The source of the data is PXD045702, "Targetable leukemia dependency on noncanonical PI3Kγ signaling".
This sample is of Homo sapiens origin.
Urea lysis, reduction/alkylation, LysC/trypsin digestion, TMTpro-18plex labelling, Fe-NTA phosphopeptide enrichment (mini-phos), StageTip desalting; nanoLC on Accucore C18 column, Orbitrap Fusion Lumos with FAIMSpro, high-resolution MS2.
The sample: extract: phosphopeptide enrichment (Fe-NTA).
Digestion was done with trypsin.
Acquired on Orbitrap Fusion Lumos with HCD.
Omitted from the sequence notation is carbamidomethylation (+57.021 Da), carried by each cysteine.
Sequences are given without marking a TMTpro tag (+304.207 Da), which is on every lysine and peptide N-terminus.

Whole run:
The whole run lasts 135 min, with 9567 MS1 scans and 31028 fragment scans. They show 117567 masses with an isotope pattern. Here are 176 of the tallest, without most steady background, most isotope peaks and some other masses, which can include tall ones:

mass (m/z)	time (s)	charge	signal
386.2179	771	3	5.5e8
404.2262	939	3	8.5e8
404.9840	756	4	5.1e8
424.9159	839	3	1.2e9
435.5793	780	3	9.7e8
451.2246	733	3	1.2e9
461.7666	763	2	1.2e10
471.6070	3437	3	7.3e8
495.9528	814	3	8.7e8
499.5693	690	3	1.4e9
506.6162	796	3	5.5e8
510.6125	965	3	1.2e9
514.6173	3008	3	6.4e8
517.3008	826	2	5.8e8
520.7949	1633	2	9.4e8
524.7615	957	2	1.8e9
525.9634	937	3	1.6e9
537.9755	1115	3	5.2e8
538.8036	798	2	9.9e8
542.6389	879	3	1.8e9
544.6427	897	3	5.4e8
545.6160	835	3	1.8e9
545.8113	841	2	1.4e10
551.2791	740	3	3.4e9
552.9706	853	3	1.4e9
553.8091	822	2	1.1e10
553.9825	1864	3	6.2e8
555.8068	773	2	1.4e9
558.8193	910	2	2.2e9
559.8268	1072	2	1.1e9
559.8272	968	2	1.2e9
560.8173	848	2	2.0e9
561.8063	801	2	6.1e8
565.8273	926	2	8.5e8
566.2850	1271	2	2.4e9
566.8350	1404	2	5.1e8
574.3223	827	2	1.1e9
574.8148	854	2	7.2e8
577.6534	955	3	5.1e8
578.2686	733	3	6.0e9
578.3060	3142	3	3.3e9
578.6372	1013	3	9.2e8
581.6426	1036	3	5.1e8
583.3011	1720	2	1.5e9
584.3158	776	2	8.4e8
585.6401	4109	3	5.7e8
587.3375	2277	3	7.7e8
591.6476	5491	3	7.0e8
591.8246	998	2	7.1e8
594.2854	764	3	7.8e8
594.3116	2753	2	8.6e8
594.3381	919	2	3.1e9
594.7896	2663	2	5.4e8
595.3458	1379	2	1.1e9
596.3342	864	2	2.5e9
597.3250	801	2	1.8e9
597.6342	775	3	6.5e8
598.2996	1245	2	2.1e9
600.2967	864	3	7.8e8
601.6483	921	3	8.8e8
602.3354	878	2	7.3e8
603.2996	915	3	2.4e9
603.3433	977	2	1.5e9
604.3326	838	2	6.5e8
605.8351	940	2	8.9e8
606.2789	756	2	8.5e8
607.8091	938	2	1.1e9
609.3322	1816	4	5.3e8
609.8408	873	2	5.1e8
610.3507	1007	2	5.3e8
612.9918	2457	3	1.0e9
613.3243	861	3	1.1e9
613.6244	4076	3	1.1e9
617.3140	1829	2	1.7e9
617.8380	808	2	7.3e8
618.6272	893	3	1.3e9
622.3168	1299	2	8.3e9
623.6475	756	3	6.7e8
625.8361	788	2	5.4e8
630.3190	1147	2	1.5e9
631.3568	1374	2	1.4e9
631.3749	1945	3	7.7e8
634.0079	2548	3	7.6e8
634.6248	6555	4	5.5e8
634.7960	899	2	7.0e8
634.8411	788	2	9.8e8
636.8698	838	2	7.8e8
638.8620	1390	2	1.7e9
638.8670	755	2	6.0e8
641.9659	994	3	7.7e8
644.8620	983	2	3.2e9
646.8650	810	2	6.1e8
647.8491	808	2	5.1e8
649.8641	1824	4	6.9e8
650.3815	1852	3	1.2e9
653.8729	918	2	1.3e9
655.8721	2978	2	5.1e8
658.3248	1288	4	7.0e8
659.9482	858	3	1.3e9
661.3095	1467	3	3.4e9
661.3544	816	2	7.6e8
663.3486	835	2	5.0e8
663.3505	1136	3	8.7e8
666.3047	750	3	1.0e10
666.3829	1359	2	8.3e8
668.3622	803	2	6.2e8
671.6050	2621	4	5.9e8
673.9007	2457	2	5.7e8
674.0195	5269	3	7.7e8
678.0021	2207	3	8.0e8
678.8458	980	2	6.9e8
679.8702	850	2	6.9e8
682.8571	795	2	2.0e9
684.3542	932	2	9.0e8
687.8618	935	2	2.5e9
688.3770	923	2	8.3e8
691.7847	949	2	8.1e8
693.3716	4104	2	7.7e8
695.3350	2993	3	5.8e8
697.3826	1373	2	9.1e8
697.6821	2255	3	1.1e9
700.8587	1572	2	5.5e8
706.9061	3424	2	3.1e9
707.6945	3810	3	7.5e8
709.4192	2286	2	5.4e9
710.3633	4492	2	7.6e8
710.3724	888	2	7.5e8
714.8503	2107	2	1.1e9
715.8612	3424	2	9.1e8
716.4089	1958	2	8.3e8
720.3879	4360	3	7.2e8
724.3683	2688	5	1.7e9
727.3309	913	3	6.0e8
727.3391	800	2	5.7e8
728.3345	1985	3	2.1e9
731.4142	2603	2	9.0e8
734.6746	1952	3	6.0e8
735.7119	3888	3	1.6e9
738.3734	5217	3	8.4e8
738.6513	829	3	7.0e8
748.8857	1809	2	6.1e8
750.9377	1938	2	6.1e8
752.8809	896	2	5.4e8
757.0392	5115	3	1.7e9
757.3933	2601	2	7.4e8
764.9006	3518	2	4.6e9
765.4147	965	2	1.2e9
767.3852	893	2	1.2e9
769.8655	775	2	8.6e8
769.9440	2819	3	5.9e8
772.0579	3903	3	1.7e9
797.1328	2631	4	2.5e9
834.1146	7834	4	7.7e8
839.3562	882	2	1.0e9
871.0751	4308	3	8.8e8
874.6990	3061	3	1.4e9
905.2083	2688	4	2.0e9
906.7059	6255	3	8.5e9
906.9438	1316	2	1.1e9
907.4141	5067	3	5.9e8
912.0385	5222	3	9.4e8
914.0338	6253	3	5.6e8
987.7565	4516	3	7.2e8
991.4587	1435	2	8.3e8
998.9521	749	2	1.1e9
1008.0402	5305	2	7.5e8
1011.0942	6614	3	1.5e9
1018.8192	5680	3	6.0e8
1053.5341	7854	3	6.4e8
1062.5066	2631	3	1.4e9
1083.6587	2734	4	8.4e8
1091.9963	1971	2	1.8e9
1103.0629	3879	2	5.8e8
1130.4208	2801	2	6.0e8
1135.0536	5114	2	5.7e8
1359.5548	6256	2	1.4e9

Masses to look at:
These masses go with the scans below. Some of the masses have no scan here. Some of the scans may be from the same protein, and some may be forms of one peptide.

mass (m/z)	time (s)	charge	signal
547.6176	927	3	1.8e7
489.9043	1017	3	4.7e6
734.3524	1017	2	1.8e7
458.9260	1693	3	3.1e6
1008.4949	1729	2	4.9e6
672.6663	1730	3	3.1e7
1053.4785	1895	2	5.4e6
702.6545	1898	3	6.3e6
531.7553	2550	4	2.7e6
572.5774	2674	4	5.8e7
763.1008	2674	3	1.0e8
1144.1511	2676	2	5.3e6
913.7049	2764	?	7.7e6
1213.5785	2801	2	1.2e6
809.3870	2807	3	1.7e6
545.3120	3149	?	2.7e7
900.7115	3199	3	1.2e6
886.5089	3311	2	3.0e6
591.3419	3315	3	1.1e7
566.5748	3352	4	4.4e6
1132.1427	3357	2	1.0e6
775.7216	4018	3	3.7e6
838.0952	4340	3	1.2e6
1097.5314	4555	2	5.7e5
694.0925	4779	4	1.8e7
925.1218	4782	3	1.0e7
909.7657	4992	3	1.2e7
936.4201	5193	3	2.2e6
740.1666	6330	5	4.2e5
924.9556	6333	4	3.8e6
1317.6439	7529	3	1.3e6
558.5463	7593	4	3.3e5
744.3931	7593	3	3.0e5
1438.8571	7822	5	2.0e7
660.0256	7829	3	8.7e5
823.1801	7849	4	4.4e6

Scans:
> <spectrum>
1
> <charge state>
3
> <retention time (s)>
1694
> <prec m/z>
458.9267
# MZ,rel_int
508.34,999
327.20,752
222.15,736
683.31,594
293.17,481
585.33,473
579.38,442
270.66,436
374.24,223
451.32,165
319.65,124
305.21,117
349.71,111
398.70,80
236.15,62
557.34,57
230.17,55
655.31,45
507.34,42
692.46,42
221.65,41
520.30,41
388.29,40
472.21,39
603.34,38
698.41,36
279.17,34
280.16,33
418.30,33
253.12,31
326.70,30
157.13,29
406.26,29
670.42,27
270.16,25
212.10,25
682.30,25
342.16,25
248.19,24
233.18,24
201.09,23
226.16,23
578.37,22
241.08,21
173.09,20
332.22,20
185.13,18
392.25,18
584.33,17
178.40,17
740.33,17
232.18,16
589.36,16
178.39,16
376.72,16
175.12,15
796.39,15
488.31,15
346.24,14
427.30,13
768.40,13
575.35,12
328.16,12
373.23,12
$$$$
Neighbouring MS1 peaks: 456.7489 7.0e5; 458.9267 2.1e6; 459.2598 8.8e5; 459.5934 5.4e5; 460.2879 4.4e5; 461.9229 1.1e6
Annotation: 157.13 = int(LA-CO), 185.13 = int(LA), 212.10 = int(PN), 226.16 = y1++, 305.21 = intact tag, 451.32 = y1, 472.21 = b1, 508.34 = y2, 579.38 = y3, 585.33 = b3-H3PO4, 655.31 = a3, 683.31 = b3, 692.46 = y4, 698.41 = b4-H3PO4, 768.40 = a4, 796.39 = b4
Putative peptide: S(+79.97)PNLAGK (0.99)
From: Microtubule cross-linking factor 1 (MTCL1, Q9Y4B5)

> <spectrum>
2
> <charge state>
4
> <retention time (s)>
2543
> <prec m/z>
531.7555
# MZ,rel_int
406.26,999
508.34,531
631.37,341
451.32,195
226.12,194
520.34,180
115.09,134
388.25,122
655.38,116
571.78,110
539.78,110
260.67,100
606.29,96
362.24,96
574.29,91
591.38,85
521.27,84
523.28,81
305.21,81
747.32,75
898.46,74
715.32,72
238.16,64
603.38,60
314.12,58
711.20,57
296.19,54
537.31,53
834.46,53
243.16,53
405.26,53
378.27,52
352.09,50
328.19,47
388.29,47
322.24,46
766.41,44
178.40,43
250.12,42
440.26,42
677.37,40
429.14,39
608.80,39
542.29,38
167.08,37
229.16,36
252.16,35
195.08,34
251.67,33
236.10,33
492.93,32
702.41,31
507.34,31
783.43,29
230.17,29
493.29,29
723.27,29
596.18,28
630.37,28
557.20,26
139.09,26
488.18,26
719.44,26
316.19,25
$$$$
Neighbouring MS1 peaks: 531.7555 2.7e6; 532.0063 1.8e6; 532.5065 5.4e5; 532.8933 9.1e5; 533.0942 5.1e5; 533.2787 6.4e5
Annotation: 226.12 = int(PQ), 296.19 = y3-CH4SO++, 305.21 = intact tag, 328.19 = y3++, 352.09 = int(PSS(+79.97)), 378.27 = a1, 406.26 = b1, 451.32 = y1, 488.18 = int(PM(+15.99)DQ), 508.34 = y2, 539.78 = y7-CH4SO++, 571.78 = y7++, 591.38 = y3-CH4SO, 596.18 = int(PSS(+79.97)PM(+15.99)), 603.38 = a3, 606.29 = y8-H3PO4++, 631.37 = b3, 655.38 = y3, 711.20 = int(PSS(+79.97)PM(+15.99)D), 715.32 = y10-CH4SO++, 719.44 = y4-CH4SO, 747.32 = y10++, 766.41 = y4-NH3, 783.43 = y4, 834.46 = y5-CH4SO, 898.46 = y5
Putative peptide: TPQPSS(+79.97)PM(+15.99)DQM(+15.99)GK (0.95)
From: AT-rich interactive domain-containing protein 1A (ARID1A, O14497)

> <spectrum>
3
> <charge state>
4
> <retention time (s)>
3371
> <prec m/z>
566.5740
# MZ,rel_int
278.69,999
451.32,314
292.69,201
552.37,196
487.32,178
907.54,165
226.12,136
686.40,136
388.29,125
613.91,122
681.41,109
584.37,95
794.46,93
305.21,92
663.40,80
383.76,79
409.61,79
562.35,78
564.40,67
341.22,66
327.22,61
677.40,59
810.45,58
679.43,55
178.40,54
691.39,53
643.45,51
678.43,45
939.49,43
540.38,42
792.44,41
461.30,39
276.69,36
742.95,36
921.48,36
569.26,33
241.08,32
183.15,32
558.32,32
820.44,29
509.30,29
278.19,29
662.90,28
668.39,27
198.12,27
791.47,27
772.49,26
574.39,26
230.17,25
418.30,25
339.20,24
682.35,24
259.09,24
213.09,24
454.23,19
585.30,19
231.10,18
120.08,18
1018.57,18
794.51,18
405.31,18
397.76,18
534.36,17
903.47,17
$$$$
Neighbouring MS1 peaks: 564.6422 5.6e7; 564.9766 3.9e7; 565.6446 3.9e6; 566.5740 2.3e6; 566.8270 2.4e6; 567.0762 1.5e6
Annotation: 276.69 = y2++, 305.21 = intact tag, 418.30 = b1, 451.32 = y1, 487.32 = b2-H3PO4, 534.36 = y2-H2O, 552.37 = y2, 584.37 = b3-H3PO4, 585.30 = b2, 613.91 = b6-H3PO4++, 643.45 = int(PIK), 662.90 = b6++, 663.40 = y3-H2O, 677.40 = y6-H2O++, 678.43 = b7-H3PO4++, 681.41 = y3, 682.35 = b3, 686.40 = y6++, 691.39 = int(KEE), 742.95 = y7++, 772.49 = int(PIKE), 791.47 = y8++, 792.44 = y4-H2O, 794.51 = b5-H3PO4, 810.45 = y4, 820.44 = int(KEEE), 921.48 = y5-H2O, 939.49 = y5
Putative peptide: IS(+79.97)PPIKEEETK (0.99)
From: Zinc finger CCCH domain-containing protein 14 (ZC3H14, Q6PJT7)

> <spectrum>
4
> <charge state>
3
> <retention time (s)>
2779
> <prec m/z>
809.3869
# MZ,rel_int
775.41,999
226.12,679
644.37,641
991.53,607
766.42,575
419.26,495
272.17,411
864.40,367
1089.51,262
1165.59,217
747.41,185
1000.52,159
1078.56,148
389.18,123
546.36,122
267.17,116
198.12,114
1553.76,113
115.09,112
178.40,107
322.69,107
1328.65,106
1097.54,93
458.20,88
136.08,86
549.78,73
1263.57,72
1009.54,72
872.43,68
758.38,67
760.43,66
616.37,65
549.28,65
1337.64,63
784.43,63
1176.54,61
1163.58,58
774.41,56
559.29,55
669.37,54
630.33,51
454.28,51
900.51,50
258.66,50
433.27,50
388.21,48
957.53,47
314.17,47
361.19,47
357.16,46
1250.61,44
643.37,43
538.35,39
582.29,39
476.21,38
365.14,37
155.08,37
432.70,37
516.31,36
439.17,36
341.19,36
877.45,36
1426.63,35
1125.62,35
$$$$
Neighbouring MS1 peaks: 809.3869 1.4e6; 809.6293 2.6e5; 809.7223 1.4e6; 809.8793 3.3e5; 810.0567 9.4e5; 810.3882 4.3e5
Annotation: 136.08 = imm. Y, 155.08 = int(PG), 198.12 = int(PQ-CO), 226.12 = int(PQ), 272.17 = y2, 341.19 = y3-H3PO4, 357.16 = int(PQM), 389.18 = int(PQY), 419.26 = b1, 432.70 = y8++, 439.17 = y3, 454.28 = y4-H3PO4, 476.21 = int(PQYS), 516.31 = b2, 616.37 = a3, 644.37 = b3, 669.37 = y7-H3PO4, 747.41 = a4, 758.38 = b4-NH3, 766.42 = y8-H3PO4, 775.41 = b4, 864.40 = y8, 991.53 = y10-H3PO4, 1000.52 = b6, 1078.56 = y11-H3PO4, 1089.51 = y10, 1163.58 = b7, 1165.59 = y12-H3PO4, 1176.54 = y11, 1250.61 = b8, 1263.57 = y12, 1328.65 = y13-H3PO4, 1337.64 = b9, 1426.63 = y13, 1553.76 = y15-H3PO4
Putative peptide: NPQMPQYSSPQPGSALS(+79.97)PR (0.99)
From: AT-rich interactive domain-containing protein 1A (ARID1A, O14497)

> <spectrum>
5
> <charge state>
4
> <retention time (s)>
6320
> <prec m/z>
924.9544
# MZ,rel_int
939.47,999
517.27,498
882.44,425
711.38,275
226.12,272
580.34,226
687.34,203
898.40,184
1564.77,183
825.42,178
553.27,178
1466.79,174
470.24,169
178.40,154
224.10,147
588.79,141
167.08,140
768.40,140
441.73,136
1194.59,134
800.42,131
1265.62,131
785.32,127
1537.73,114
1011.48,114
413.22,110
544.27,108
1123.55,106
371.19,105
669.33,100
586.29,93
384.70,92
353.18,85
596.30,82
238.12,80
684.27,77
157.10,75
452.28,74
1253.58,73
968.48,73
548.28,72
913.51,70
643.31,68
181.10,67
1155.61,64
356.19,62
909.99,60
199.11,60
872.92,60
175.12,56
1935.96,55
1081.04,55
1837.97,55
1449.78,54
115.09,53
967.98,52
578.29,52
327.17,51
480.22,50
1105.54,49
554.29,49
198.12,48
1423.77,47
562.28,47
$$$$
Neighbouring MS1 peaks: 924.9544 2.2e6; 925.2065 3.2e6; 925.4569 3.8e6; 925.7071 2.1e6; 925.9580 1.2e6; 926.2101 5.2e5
Annotation: 175.12 = y1, 181.10 = int(TP-H2O), 198.12 = int(PQ-CO), 199.11 = int(TP), 226.12 = int(PQ), 327.17 = int(TPQ), 356.19 = int(LNQ), 371.19 = int(PTAT), 452.28 = b1, 517.27 = y5, 554.29 = int(PTLNQ), 580.34 = b3, 586.29 = y6-H3PO4, 596.30 = int(PQPTAT), 684.27 = y6, 687.34 = y7-H3PO4, 711.38 = b4, 768.40 = b5, 785.32 = y7, 800.42 = y8-H3PO4, 825.42 = b6, 882.44 = b7, 898.40 = y8, 913.51 = y9-H3PO4, 939.47 = b8, 967.98 = y18++, 968.48 = y18++ isotope, 1011.48 = y9, 1105.54 = b10-H2O, 1123.55 = b10, 1155.61 = y11-H3PO4, 1194.59 = b11, 1253.58 = y11, 1265.62 = b12, 1466.79 = y14-H3PO4, 1537.73 = b16, 1564.77 = y14
Putative peptide: FGAMGGGGPSAAGGGTPQPTATPTLNQLLTS(+79.97)PSSAR (0.98)
From: AT-rich interactive domain-containing protein 1A (ARID1A, O14497)

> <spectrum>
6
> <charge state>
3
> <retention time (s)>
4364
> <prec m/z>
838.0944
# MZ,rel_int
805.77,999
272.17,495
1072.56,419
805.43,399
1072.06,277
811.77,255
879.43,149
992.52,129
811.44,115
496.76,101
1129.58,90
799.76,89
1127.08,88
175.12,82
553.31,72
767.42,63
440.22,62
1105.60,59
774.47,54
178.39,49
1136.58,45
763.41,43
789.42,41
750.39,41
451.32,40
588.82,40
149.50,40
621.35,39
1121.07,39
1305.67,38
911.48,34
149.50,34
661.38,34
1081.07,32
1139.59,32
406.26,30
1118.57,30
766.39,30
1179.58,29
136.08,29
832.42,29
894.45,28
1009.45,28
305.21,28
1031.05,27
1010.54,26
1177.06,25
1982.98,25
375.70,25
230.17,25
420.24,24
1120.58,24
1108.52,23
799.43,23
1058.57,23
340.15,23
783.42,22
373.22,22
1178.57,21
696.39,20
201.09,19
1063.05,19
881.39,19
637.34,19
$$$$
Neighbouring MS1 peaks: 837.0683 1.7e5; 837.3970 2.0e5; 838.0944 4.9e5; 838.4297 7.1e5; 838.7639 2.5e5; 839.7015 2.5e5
Annotation: 175.12 = y1, 272.17 = y2, 305.21 = intact tag, 340.15 = y5-NH3++, 373.22 = y3, 406.26 = b1, 621.35 = b3, 750.39 = b4, 783.42 = y7-H3PO4, 805.43 = prec-H3PO4+++, 805.77 = prec-H3PO4+++ isotope, 832.42 = prec-NH3+++, 879.43 = b5, 881.39 = y7, 911.48 = y8-H3PO4, 992.52 = b6, 1009.45 = y8, 1010.54 = y9-H3PO4, 1072.06 = b17-H3PO4++, 1072.56 = b17-H3PO4++ isotope, 1105.60 = b7, 1108.52 = y9, 1120.58 = b18-H3PO4++, 1121.07 = b18-H3PO4++ isotope, 1305.67 = b9
Putative peptide: TSQEELLAEVVQGQS(+79.97)RTPR (0.55); alternatively TSQEELLAEVVQGQSRT(+79.97)PR (0.45)
Localization is not certain.
From: Zinc finger CCCH domain-containing protein 14 (ZC3H14, Q6PJT7)

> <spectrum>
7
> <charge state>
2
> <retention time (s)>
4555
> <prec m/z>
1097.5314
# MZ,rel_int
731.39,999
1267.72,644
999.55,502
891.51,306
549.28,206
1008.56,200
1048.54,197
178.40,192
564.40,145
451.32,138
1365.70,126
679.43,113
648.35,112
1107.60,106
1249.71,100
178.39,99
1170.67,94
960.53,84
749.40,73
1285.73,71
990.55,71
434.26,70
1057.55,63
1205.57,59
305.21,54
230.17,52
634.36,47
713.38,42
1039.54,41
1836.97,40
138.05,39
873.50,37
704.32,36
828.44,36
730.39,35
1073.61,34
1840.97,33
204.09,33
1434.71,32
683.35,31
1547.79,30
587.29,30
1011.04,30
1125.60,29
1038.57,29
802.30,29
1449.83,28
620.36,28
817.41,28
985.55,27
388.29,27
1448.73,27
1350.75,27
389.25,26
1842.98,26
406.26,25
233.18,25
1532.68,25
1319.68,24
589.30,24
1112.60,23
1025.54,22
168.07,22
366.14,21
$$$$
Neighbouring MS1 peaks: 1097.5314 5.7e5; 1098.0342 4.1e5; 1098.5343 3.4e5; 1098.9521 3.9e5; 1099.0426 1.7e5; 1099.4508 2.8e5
Annotation: 305.21 = intact tag, 406.26 = a1, 434.26 = b1, 451.32 = y1, 549.28 = b2, 564.40 = y2, 620.36 = a3, 634.36 = y9-H3PO4++, 648.35 = b3, 679.43 = y3, 683.35 = y9++, 731.39 = b4-H3PO4, 828.44 = b5-H3PO4, 873.50 = y5-H2O, 891.51 = y5, 960.53 = y6-H3PO4, 1038.57 = b7-H3PO4, 1048.54 = prec-H3PO4++, 1073.61 = y7-H3PO4, 1170.67 = y8-H3PO4, 1205.57 = b8-H3PO4, 1267.72 = y9-H3PO4, 1365.70 = y9, 1448.73 = y10-H3PO4, 1532.68 = b11-H3PO4
Putative peptide: EDVT(+79.97)PPLS(+79.97)PDDLK (0.99)
From: Microtubule cross-linking factor 1 (MTCL1, Q9Y4B5)

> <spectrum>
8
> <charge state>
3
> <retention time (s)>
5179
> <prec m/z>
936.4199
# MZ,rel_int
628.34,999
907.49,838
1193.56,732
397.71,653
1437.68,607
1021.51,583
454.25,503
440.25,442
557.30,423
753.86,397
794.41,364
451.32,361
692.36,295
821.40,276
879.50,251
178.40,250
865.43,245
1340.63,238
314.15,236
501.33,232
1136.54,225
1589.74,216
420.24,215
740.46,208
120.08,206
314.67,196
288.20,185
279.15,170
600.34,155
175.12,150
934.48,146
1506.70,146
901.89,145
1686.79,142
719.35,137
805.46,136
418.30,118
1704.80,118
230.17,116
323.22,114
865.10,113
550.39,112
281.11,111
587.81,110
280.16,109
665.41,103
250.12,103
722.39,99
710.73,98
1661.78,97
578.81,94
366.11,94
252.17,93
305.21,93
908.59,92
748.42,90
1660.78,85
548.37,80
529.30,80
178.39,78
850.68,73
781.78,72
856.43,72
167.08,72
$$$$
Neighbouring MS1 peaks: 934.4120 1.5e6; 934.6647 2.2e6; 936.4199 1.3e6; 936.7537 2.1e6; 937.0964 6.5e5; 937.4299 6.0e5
Annotation: 120.08 = imm. F, 175.12 = y1, 279.15 = b2++, 288.20 = y2, 305.21 = intact tag, 314.67 = b3++, 366.11 = int(PTS(+79.97)), 397.71 = b5-H3PO4++, 420.24 = b1, 454.25 = b6-H3PO4++, 529.30 = a2, 557.30 = b2, 600.34 = a3, 628.34 = b3, 692.36 = y6, 719.35 = y13++, 753.86 = y14-H3PO4++, 794.41 = b5-H3PO4, 821.40 = y7, 901.89 = y16++, 907.49 = b6-H3PO4, 934.48 = y8, 1021.51 = y9, 1136.54 = y10, 1193.56 = y11, 1340.63 = y12, 1437.68 = y13, 1506.70 = y14-H3PO4, 1704.80 = y16-H3PO4
Putative peptide: DHAPS(+79.97)IPTS(+79.97)PFGDSLESSTELR (0.98)
From: Microtubule cross-linking factor 1 (MTCL1, Q9Y4B5)

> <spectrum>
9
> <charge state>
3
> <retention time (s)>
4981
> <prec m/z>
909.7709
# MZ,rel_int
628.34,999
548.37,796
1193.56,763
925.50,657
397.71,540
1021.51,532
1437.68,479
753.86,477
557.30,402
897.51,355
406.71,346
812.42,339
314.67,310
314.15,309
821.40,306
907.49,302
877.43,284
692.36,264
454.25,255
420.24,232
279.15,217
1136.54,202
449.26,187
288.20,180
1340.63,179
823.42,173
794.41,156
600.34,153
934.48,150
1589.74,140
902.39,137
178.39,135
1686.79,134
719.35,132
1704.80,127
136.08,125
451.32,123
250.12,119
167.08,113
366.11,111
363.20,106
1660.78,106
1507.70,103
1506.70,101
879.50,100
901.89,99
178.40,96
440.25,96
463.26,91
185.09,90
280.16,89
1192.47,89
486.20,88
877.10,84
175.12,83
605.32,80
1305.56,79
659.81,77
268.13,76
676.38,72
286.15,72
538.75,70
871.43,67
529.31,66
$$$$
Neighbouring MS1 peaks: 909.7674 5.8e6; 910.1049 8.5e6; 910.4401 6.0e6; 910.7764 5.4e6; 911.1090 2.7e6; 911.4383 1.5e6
Compared with scan 8, this peptide measures about 79.95 Da lighter. The peaks in common include scan 8's y8, y9, y10, y11, y12, y13, y13++ and y16++.
Annotation: 167.08 = int(PS-H2O), 175.12 = y1, 185.09 = int(PS), 279.15 = b2++, 288.20 = y2, 314.67 = b3++, 363.20 = b4++, 366.11 = int(PTS(+79.97)), 397.71 = b5-H2O++, 406.71 = b5++, 420.24 = b1, 454.25 = b6-H2O++, 463.26 = b6++, 529.31 = a2, 557.30 = b2, 600.34 = a3, 605.32 = y5, 628.34 = b3, 692.36 = y6, 719.35 = y13++, 753.86 = y14-H3PO4++, 794.41 = b5-H2O, 812.42 = b5, 821.40 = y7, 877.10 = prec-H3PO4+++, 897.51 = a6, 901.89 = y16++, 902.39 = y16++ isotope, 907.49 = b6-H2O, 925.50 = b6, 934.48 = y8, 1021.51 = y9, 1136.54 = y10, 1193.56 = y11, 1340.63 = y12, 1437.68 = y13, 1506.70 = y14-H3PO4, 1507.70 = y14-H3PO4 isotope, 1704.80 = y16-H3PO4
Putative peptide: DHAPSIPTS(+79.97)PFGDSLESSTELR (0.90)
From: Microtubule cross-linking factor 1 (MTCL1, Q9Y4B5)

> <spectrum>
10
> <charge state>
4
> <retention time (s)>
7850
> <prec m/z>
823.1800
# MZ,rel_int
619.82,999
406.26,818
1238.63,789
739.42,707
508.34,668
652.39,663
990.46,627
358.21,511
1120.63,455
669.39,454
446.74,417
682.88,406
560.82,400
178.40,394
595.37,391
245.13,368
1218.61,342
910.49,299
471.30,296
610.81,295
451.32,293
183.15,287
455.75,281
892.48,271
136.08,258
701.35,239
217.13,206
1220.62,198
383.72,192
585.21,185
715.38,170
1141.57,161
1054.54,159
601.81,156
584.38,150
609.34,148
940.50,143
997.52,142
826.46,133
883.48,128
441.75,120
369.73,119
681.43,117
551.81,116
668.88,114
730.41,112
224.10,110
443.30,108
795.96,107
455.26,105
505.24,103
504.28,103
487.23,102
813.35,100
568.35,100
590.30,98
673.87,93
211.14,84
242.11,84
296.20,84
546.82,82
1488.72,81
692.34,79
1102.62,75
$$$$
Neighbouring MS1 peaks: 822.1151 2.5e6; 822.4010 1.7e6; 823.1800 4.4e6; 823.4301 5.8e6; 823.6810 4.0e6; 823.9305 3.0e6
Annotation: 136.08 = imm. Y, 183.15 = int(PL-CO), 211.14 = int(PL), 217.13 = int(PF-CO), 224.10 = int(PGS-H2O), 242.11 = int(PGS), 245.13 = int(PF), 358.21 = int(LPF), 406.26 = b1, 451.32 = y1, 455.26 = int(PLPF), 471.30 = int(LPFL), 508.34 = y2, 568.35 = int(PLPFL), 584.38 = int(PFLLL), 595.37 = y3, 610.81 = y12-H2O++, 619.82 = y12++, 652.39 = y4, 669.39 = b4-H3PO4, 681.43 = int(PLPFLL), 692.34 = y13-H2O++, 701.35 = y13++, 739.42 = y5, 826.46 = y6, 883.48 = y7, 910.49 = b7-H3PO4, 940.50 = y8, 990.46 = b7-H2O, 997.52 = y9, 1054.54 = y10, 1120.63 = b9-H3PO4, 1141.57 = y11, 1218.61 = b9, 1220.62 = y12-H2O, 1238.63 = y12, 1488.72 = y14
Putative peptide: TPPS(+79.97)PGSPLPFLLLSYPSGGGGSSGSGK (0.95)
From: Isoform 2 of Protein RUFY3 (RUFY3, Q7L099-2)

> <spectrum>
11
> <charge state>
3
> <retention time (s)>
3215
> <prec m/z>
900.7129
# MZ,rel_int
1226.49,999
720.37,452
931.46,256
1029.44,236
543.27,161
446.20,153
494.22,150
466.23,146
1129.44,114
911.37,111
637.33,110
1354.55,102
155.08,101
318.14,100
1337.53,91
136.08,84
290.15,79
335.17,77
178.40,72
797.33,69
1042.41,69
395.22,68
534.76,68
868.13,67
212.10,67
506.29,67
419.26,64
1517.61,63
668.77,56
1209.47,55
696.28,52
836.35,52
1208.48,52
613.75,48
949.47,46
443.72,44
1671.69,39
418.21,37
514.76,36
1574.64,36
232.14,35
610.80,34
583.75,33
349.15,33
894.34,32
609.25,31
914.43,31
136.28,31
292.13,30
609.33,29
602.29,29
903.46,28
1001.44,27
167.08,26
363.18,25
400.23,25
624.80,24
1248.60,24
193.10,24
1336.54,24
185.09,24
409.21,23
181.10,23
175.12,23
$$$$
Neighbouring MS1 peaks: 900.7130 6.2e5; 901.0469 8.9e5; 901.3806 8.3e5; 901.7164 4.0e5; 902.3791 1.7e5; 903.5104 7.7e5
Annotation: 136.08 = imm. Y, 155.08 = int(PG), 167.08 = int(PS-H2O), 175.12 = y1, 185.09 = int(PS), 212.10 = int(PN), 232.14 = y2, 292.13 = int(YQ), 318.14 = int(PGY), 349.15 = int(GYQ), 363.18 = y3, 419.26 = b1, 446.20 = int(PGYQ), 494.22 = y4, 506.29 = b2, 609.25 = y5, 609.33 = a3, 613.75 = y11++, 637.33 = b3, 668.77 = y12-H2O++, 696.28 = y6, 720.37 = b4-H3PO4, 797.33 = y7, 836.35 = y15++, 894.34 = y8-NH3, 911.37 = y8, 931.46 = b6-H3PO4, 1001.44 = a6, 1029.44 = b6, 1042.41 = y9, 1129.44 = y10, 1208.48 = y11-H2O, 1209.47 = y11-NH3, 1226.49 = y11, 1248.60 = b9-H3PO4, 1336.54 = y12-H2O, 1337.53 = y12-NH3, 1354.55 = y12, 1517.61 = y13, 1574.64 = y14, 1671.69 = y15
Putative peptide: NSMT(+79.97)PNPGYQPSMNTSDMMGR (0.99)
From: AT-rich interactive domain-containing protein 1A (ARID1A, O14497)

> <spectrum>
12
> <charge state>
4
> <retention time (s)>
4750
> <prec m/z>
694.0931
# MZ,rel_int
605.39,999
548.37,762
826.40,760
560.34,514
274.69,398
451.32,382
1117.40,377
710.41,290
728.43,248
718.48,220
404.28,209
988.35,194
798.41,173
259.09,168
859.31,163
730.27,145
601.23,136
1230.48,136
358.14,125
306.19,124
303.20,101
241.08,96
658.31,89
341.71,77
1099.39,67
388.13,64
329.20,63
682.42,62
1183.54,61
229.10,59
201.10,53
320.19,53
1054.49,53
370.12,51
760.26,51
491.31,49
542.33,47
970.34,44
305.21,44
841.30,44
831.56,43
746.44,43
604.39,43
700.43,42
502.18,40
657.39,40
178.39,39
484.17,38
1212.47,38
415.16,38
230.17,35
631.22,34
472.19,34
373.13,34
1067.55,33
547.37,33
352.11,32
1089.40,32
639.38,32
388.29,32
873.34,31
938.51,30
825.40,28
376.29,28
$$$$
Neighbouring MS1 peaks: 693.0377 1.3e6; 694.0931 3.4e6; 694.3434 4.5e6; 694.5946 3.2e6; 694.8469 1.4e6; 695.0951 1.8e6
Annotation: 201.10 = int(PM-CO), 229.10 = int(PM), 241.08 = int(EE-H2O), 259.09 = int(EE), 274.69 = y2++, 303.20 = y3++, 305.21 = intact tag, 358.14 = int(PME), 370.12 = int(EEE-H2O), 373.13 = int(EGGE), 376.29 = a1, 388.13 = int(EEE), 404.28 = b1, 415.16 = int(PMEG), 451.32 = y1, 472.19 = int(PMEGG), 491.31 = b2, 548.37 = y2, 560.34 = b3-H3PO4, 601.23 = int(PMEGGE), 605.39 = y3, 657.39 = b4-H3PO4, 658.31 = b3, 718.48 = y4, 728.43 = b5-H3PO4, 798.41 = a5, 826.40 = b5, 831.56 = y5, 1054.49 = b7, 1183.54 = b8
Putative peptide: VSS(+79.97)PAPMEGGEEEEELLGPK (0.98)
From: AT-rich interactive domain-containing protein 1A (ARID1A, O14497)

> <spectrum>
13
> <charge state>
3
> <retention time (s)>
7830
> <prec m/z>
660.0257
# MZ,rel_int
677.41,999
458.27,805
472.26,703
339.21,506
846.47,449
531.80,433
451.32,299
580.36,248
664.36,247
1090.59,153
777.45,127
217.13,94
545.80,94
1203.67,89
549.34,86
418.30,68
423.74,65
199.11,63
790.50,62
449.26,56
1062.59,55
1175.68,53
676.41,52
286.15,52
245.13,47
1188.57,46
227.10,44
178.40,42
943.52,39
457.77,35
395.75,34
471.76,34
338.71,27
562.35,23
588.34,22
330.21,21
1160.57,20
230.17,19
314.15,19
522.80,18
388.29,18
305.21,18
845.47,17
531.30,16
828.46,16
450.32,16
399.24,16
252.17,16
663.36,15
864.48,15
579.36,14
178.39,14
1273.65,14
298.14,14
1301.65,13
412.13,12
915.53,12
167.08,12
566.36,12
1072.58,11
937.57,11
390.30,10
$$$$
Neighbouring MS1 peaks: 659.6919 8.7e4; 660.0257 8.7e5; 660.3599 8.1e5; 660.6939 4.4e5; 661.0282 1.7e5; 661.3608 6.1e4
Annotation: 199.11 = int(PE-CO), 217.13 = int(PF-CO), 227.10 = int(PE), 245.13 = int(PF), 305.21 = intact tag, 330.21 = y3-H2O++, 339.21 = y3++, 390.30 = a1, 395.75 = y4++, 412.13 = int(S(+79.97)PF), 418.30 = b1, 451.32 = y1, 549.34 = b2, 562.35 = y2-H2O, 580.36 = y2, 664.36 = b3, 677.41 = y3, 777.45 = b4, 790.50 = y4, 846.47 = b5-H3PO4, 937.57 = y5, 943.52 = b6-H3PO4, 1090.59 = b7-H3PO4, 1160.57 = a7, 1188.57 = b7, 1203.67 = b8-H3PO4, 1273.65 = a8, 1301.65 = b8
Putative peptide: LMDIS(+79.97)PFLPEK (0.99)
From: Microtubule cross-linking factor 1 (MTCL1, Q9Y4B5)

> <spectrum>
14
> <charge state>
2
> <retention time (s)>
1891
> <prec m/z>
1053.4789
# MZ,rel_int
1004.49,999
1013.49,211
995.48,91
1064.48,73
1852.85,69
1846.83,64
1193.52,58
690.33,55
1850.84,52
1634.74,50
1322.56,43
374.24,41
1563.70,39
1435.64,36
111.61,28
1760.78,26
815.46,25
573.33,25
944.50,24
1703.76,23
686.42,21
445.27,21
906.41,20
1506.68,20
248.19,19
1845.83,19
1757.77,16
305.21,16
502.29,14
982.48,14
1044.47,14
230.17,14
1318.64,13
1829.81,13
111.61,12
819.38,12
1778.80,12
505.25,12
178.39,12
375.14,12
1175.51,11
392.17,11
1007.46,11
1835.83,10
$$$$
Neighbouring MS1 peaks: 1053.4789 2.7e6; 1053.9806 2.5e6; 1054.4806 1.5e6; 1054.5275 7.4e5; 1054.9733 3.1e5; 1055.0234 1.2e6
Annotation: 305.21 = intact tag, 375.14 = y3-NH3, 392.17 = y3, 445.27 = b2-H3PO4, 502.29 = b3-H3PO4, 505.25 = y4, 573.33 = b4-H3PO4, 686.42 = b5-H3PO4, 690.33 = y6, 815.46 = b6-H3PO4, 819.38 = y7, 906.41 = y8, 944.50 = b7-H3PO4, 1004.49 = prec-H3PO4++, 1007.46 = y9, 1044.47 = prec-H2O++, 1064.48 = y10, 1175.51 = y11-H2O, 1193.52 = y11, 1318.64 = b11-H3PO4, 1322.56 = y12, 1435.64 = y13, 1506.68 = y14, 1563.70 = y15, 1634.74 = y16
Putative peptide: S(+79.97)AGALEEGTSEGQLCGR (0.99)
From: Armadillo repeat-containing protein 10 (ARMC10, Q8N2F6)

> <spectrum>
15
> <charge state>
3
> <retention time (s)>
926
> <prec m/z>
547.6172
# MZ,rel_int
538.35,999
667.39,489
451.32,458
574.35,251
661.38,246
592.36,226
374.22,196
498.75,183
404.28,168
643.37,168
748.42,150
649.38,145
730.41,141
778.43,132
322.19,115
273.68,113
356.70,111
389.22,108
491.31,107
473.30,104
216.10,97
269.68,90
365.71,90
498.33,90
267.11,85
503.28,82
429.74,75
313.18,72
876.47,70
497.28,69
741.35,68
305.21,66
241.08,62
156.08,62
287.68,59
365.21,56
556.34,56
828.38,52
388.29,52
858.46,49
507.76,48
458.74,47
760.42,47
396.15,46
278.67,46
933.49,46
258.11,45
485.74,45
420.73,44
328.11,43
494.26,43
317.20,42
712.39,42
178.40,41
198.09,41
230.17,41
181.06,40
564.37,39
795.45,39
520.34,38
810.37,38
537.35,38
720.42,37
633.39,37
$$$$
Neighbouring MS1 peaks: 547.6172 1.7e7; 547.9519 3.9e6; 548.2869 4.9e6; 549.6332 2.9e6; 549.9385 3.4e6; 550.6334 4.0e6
Annotation: 198.09 = int(SQ-H2O), 216.10 = int(SQ), 258.11 = int(QE), 269.68 = y2++, 305.21 = intact tag, 389.22 = y4-H2O++, 404.28 = b1, 451.32 = y1, 473.30 = b2-H2O, 491.31 = b2, 520.34 = y2-H2O, 538.35 = y2, 564.37 = a3, 574.35 = b3-H2O, 592.36 = b3, 649.38 = y3-H2O, 661.38 = b4-H3PO4, 667.39 = y3, 741.35 = b4-H2O, 748.42 = b5-H3PO4, 778.43 = y4-NH3, 795.45 = y4, 828.38 = b5-H2O, 876.47 = b6-H3PO4
Putative peptide: VSTS(+79.97)SQESK (0.60); alternatively VSTSS(+79.97)QESK (0.15); alternatively VST(+79.97)SSQESK (0.15); alternatively VS(+79.97)TSSQESK (0.05)
Localization is not certain.
From: Zinc finger CCCH domain-containing protein 14 (ZC3H14, Q6PJT7)

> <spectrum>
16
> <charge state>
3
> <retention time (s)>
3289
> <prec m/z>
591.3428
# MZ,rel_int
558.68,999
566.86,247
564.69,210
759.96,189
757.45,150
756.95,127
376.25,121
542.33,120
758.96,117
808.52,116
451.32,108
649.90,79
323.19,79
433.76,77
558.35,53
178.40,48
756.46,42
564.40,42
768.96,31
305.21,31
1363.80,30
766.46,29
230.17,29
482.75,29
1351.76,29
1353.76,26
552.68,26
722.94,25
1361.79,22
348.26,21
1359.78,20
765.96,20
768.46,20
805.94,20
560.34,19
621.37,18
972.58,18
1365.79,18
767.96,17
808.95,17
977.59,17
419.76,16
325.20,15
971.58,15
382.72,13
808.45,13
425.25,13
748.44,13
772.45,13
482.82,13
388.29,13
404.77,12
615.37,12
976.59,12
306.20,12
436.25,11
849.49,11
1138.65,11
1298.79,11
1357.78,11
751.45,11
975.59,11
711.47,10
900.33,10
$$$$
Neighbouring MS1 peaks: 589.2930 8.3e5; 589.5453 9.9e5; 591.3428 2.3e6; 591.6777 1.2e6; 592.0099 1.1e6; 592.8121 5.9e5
Annotation: 305.21 = intact tag, 325.20 = int(PAR), 348.26 = a1, 376.25 = b1, 404.77 = y4++, 433.76 = b6-H3PO4++, 451.32 = y1, 482.75 = b6++, 482.82 = y5++, 542.33 = b3-H3PO4, 558.35 = y7-NH3++, 558.68 = prec-H3PO4+++, 564.40 = y2, 566.86 = y7++, 649.90 = y9-H3PO4++, 711.47 = y3, 808.52 = y4, 1298.79 = y9-H3PO4
Putative peptide: APS(+79.97)PARPFLK (0.99)
From: Microtubule cross-linking factor 1 (MTCL1, Q9Y4B5)

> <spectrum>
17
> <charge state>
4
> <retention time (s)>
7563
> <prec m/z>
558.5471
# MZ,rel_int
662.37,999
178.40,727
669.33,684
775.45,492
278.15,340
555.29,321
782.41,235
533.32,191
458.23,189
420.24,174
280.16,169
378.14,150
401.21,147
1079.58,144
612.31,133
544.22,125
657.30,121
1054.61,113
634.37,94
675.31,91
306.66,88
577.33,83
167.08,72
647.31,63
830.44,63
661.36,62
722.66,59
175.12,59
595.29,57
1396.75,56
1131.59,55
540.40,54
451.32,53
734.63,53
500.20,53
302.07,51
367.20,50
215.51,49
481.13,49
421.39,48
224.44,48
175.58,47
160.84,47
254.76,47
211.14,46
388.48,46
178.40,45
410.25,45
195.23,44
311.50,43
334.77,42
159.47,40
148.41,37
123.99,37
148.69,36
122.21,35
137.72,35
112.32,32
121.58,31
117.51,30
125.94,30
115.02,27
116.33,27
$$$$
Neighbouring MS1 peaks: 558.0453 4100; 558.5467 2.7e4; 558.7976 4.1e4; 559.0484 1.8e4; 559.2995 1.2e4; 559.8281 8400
Annotation: 175.12 = y1, 211.14 = int(LP), 278.15 = y5++, 306.66 = y6++, 378.14 = int(PLS(+79.97)), 401.21 = y3, 420.24 = b1, 458.23 = y4, 533.32 = b2, 555.29 = y5, 595.29 = y6-NH3, 612.31 = y6, 634.37 = a3, 662.37 = b3, 669.33 = y7, 675.31 = int(PLS(+79.97)PSL), 775.45 = b4, 782.41 = y8, 1054.61 = b7-H3PO4, 1079.58 = y11
Putative peptide: DLELPLS(+79.97)PSLLGGPGPER (0.98)
From: ETS domain-containing protein Elk-1 (ELK1, P19419)

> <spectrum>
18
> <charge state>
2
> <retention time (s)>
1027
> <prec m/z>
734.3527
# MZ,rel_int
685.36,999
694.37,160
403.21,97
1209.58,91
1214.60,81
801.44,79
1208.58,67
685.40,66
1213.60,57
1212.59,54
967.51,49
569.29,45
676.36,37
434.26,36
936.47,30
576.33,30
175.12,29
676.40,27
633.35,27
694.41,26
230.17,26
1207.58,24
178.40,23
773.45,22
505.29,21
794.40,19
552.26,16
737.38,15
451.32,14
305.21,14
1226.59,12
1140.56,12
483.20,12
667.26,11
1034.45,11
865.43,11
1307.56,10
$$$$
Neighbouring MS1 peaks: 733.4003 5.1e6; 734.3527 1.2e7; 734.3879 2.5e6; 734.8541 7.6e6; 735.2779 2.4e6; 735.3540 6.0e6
Annotation: 175.12 = y1, 305.21 = intact tag, 403.21 = y3, 434.26 = b1, 505.29 = b2, 569.29 = y5-H3PO4, 576.33 = b3, 633.35 = b4, 667.26 = y5, 685.36 = prec-H3PO4++, 737.38 = y7-H3PO4, 773.45 = a6, 794.40 = y8-H3PO4, 801.44 = b6, 865.43 = y9-H3PO4, 936.47 = y10-H3PO4, 967.51 = b8-H3PO4, 1034.45 = y10
Putative peptide: EAAGPAPS(+79.97)PMR (0.99)
From: Cell division cycle protein 20 homolog (CDC20, Q12834)

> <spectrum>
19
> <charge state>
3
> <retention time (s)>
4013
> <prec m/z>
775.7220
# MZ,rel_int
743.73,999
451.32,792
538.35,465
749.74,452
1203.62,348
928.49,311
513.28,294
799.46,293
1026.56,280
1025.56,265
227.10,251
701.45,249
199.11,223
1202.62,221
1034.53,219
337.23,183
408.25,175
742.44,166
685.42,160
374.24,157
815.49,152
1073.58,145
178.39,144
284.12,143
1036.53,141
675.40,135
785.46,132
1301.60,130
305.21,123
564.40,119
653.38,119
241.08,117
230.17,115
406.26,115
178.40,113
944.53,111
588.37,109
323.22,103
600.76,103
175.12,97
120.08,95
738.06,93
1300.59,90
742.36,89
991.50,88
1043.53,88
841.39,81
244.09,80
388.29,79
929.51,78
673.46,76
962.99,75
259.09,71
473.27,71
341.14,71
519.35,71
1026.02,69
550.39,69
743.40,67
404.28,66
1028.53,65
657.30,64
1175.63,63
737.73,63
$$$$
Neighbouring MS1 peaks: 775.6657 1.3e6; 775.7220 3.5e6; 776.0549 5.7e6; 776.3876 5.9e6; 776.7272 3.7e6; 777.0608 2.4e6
Annotation: 120.08 = imm. F, 244.09 = int(EGG), 284.12 = int(PEG), 305.21 = intact tag, 341.14 = int(PEGG), 406.26 = b1, 451.32 = y1, 513.28 = y7++, 519.35 = b2, 538.35 = y2, 588.37 = b3-H3PO4, 685.42 = y3, 701.45 = b4-H3PO4, 742.44 = y4, 799.46 = y5, 815.49 = b5-H3PO4, 944.53 = b6-H3PO4, 1025.56 = y7, 1026.56 = y7 isotope, 1073.58 = b7-H3PO4, 1202.62 = b8-H3PO4, 1300.59 = b8, 1301.60 = b8 isotope
Putative peptide: TLS(+79.97)INEEEPEGGFSK (0.99)
From: Liprin-beta-2 (PPFIBP2, Q8ND30)

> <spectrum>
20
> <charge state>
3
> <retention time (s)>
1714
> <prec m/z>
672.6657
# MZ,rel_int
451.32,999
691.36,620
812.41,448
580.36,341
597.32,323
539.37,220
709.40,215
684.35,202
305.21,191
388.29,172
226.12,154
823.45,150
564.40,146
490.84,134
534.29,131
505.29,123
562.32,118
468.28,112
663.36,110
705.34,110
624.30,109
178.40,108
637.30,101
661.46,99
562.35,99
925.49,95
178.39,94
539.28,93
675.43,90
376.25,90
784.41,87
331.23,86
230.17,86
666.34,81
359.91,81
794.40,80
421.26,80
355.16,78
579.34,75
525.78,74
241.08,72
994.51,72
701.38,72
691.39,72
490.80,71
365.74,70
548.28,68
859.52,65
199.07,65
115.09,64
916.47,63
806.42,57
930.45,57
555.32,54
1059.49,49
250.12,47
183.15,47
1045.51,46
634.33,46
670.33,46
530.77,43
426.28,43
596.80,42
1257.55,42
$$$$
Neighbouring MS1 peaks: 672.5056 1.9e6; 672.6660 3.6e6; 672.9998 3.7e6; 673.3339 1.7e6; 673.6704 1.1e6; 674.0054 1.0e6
Annotation: 305.21 = intact tag, 451.32 = y1, 468.28 = b1, 562.35 = y2-H2O, 580.36 = y2, 597.32 = b2, 666.34 = b3-H2O, 684.35 = b3, 691.39 = y3-H2O, 709.40 = y3, 784.41 = a4, 794.40 = b4-H2O, 806.42 = y4-NH3, 812.41 = b4, 823.45 = y4, 925.49 = b5, 994.51 = b6-H3PO4
Putative peptide: YESQLS(+79.97)TNEEK (0.90); alternatively YESQLST(+79.97)NEEK (0.10)
Localization is not certain.
From: Zinc transporter ZIP6 (SLC39A6, Q13433)

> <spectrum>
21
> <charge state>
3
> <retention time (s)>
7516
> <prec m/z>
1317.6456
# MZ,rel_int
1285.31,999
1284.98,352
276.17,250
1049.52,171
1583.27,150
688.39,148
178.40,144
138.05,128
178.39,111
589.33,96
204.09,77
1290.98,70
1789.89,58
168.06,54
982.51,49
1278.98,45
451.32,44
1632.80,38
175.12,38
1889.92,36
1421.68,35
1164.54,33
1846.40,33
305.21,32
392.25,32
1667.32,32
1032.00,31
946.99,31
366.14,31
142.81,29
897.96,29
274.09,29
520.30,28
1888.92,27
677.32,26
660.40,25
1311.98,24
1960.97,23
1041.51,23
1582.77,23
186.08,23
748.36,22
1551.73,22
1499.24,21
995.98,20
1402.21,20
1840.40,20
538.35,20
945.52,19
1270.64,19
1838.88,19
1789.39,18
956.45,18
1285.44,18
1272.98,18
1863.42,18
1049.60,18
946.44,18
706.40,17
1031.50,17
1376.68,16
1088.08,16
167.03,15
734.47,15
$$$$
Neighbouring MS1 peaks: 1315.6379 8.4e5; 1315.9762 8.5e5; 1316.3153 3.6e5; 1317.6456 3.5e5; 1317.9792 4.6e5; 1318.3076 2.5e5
Annotation: no assignments
Putative peptide: not identified

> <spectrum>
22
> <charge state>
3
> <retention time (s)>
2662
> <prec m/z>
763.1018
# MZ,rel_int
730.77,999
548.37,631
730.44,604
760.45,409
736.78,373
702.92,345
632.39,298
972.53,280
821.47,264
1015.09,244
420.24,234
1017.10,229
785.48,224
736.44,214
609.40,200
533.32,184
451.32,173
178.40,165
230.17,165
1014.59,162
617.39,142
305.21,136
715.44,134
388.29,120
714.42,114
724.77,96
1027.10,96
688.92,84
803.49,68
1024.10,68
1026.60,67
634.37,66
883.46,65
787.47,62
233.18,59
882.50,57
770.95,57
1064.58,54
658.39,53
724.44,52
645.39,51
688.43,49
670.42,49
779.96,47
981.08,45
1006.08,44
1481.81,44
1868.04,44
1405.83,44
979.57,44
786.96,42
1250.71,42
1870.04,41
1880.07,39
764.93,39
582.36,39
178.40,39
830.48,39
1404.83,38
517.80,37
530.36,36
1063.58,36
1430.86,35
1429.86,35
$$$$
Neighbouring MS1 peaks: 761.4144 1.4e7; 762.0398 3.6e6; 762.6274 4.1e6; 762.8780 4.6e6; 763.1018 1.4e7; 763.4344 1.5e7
Annotation: 305.21 = intact tag, 420.24 = b1, 451.32 = y1, 530.36 = y2-H2O, 533.32 = b2, 548.37 = y2, 609.40 = y6-H3PO4++, 617.39 = y3-H3PO4, 632.39 = b3, 645.39 = int(PDK), 658.39 = y6++, 688.43 = y4-H3PO4, 702.92 = b7++, 715.44 = y8-H3PO4++, 730.44 = prec-H3PO4+++, 730.77 = prec-H3PO4+++ isotope, 760.45 = b4, 785.48 = y5-H3PO4, 786.96 = b9++, 787.47 = b9++ isotope, 821.47 = b10-H3PO4++, 883.46 = y5, 972.53 = b6, 1404.83 = b7, 1405.83 = b7 isotope, 1429.86 = y8-H3PO4, 1430.86 = y8-H3PO4 isotope, 1868.04 = y11
Putative peptide: DLVQPDKPAS(+79.97)PK (0.99)
From: Zinc finger CCCH domain-containing protein 14 (ZC3H14, Q6PJT7)

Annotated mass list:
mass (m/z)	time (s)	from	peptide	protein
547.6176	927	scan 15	VSTS(+79.97)SQESK (site uncertain)	ZC3H14
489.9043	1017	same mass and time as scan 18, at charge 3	EAAGPAPS(+79.97)PMR	CDC20
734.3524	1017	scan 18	EAAGPAPS(+79.97)PMR	CDC20
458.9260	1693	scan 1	S(+79.97)PNLAGK	MTCL1
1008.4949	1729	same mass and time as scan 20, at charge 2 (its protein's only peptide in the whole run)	YESQLS(+79.97)TNEEK (site uncertain)	SLC39A6 (rests on one peptide)
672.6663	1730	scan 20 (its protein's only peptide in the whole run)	YESQLS(+79.97)TNEEK (site uncertain)	SLC39A6 (rests on one peptide)
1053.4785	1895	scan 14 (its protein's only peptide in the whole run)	S(+79.97)AGALEEGTSEGQLCGR	ARMC10 (rests on one peptide)
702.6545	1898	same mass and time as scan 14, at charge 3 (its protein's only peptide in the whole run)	S(+79.97)AGALEEGTSEGQLCGR	ARMC10 (rests on one peptide)
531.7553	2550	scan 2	TPQPSS(+79.97)PM(+15.99)DQM(+15.99)GK	ARID1A
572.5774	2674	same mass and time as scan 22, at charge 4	DLVQPDKPAS(+79.97)PK	ZC3H14
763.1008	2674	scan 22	DLVQPDKPAS(+79.97)PK	ZC3H14
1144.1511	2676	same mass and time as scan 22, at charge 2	DLVQPDKPAS(+79.97)PK	ZC3H14
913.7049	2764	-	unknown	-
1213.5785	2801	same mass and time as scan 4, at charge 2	NPQMPQYSSPQPGSALS(+79.97)PR	ARID1A
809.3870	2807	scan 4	NPQMPQYSSPQPGSALS(+79.97)PR	ARID1A
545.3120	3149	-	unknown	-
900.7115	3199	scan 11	NSMT(+79.97)PNPGYQPSMNTSDMMGR	ARID1A
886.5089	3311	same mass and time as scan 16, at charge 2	APS(+79.97)PARPFLK	MTCL1
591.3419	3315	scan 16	APS(+79.97)PARPFLK	MTCL1
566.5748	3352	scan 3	IS(+79.97)PPIKEEETK	ZC3H14
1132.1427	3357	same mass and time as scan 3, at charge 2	IS(+79.97)PPIKEEETK	ZC3H14
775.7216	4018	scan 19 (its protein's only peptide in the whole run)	TLS(+79.97)INEEEPEGGFSK	PPFIBP2 (rests on one peptide)
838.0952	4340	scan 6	TSQEELLAEVVQGQS(+79.97)RTPR (site uncertain)	ZC3H14
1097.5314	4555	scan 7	EDVT(+79.97)PPLS(+79.97)PDDLK	MTCL1
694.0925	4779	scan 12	VSS(+79.97)PAPMEGGEEEEELLGPK	ARID1A
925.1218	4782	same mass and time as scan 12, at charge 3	VSS(+79.97)PAPMEGGEEEEELLGPK	ARID1A
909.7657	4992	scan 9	DHAPSIPTS(+79.97)PFGDSLESSTELR	MTCL1
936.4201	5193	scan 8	DHAPS(+79.97)IPTS(+79.97)PFGDSLESSTELR	MTCL1
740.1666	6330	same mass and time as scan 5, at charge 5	FGAMGGGGPSAAGGGTPQPTATPTLNQLLTS(+79.97)PSSAR	ARID1A
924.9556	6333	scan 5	FGAMGGGGPSAAGGGTPQPTATPTLNQLLTS(+79.97)PSSAR	ARID1A
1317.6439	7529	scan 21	unknown	-
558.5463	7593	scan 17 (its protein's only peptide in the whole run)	DLELPLS(+79.97)PSLLGGPGPER	ELK1 (rests on one peptide)
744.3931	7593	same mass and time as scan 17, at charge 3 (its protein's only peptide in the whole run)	DLELPLS(+79.97)PSLLGGPGPER	ELK1 (rests on one peptide)
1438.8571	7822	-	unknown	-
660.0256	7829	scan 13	LMDIS(+79.97)PFLPEK	MTCL1
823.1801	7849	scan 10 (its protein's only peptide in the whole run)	TPPS(+79.97)PGSPLPFLLLSYPSGGGGSSGSGK	RUFY3 (rests on one peptide)

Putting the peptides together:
- Scans 1, 7, 8, 9, 13 and 16: 5 peptides of Microtubule cross-linking factor 1 (MTCL1, Q9Y4B5). These scans cover residues 41-50, 77-83, 614-635, 1395-1405 and 1414-1426 of its 1905 residues.
- Scans 2, 4, 5, 11 and 12: 5 peptides of AT-rich interactive domain-containing protein 1A (ARID1A, O14497). These scans cover residues 271-306, 377-389, 756-774, 1203-1223 and 1753-1772 of its 2285 residues.
- Scans 3, 6, 15 and 22: 4 peptides of Zinc finger CCCH domain-containing protein 14 (ZC3H14, Q6PJT7). These scans cover residues 131-139, 389-418 and 506-517 of its 736 residues.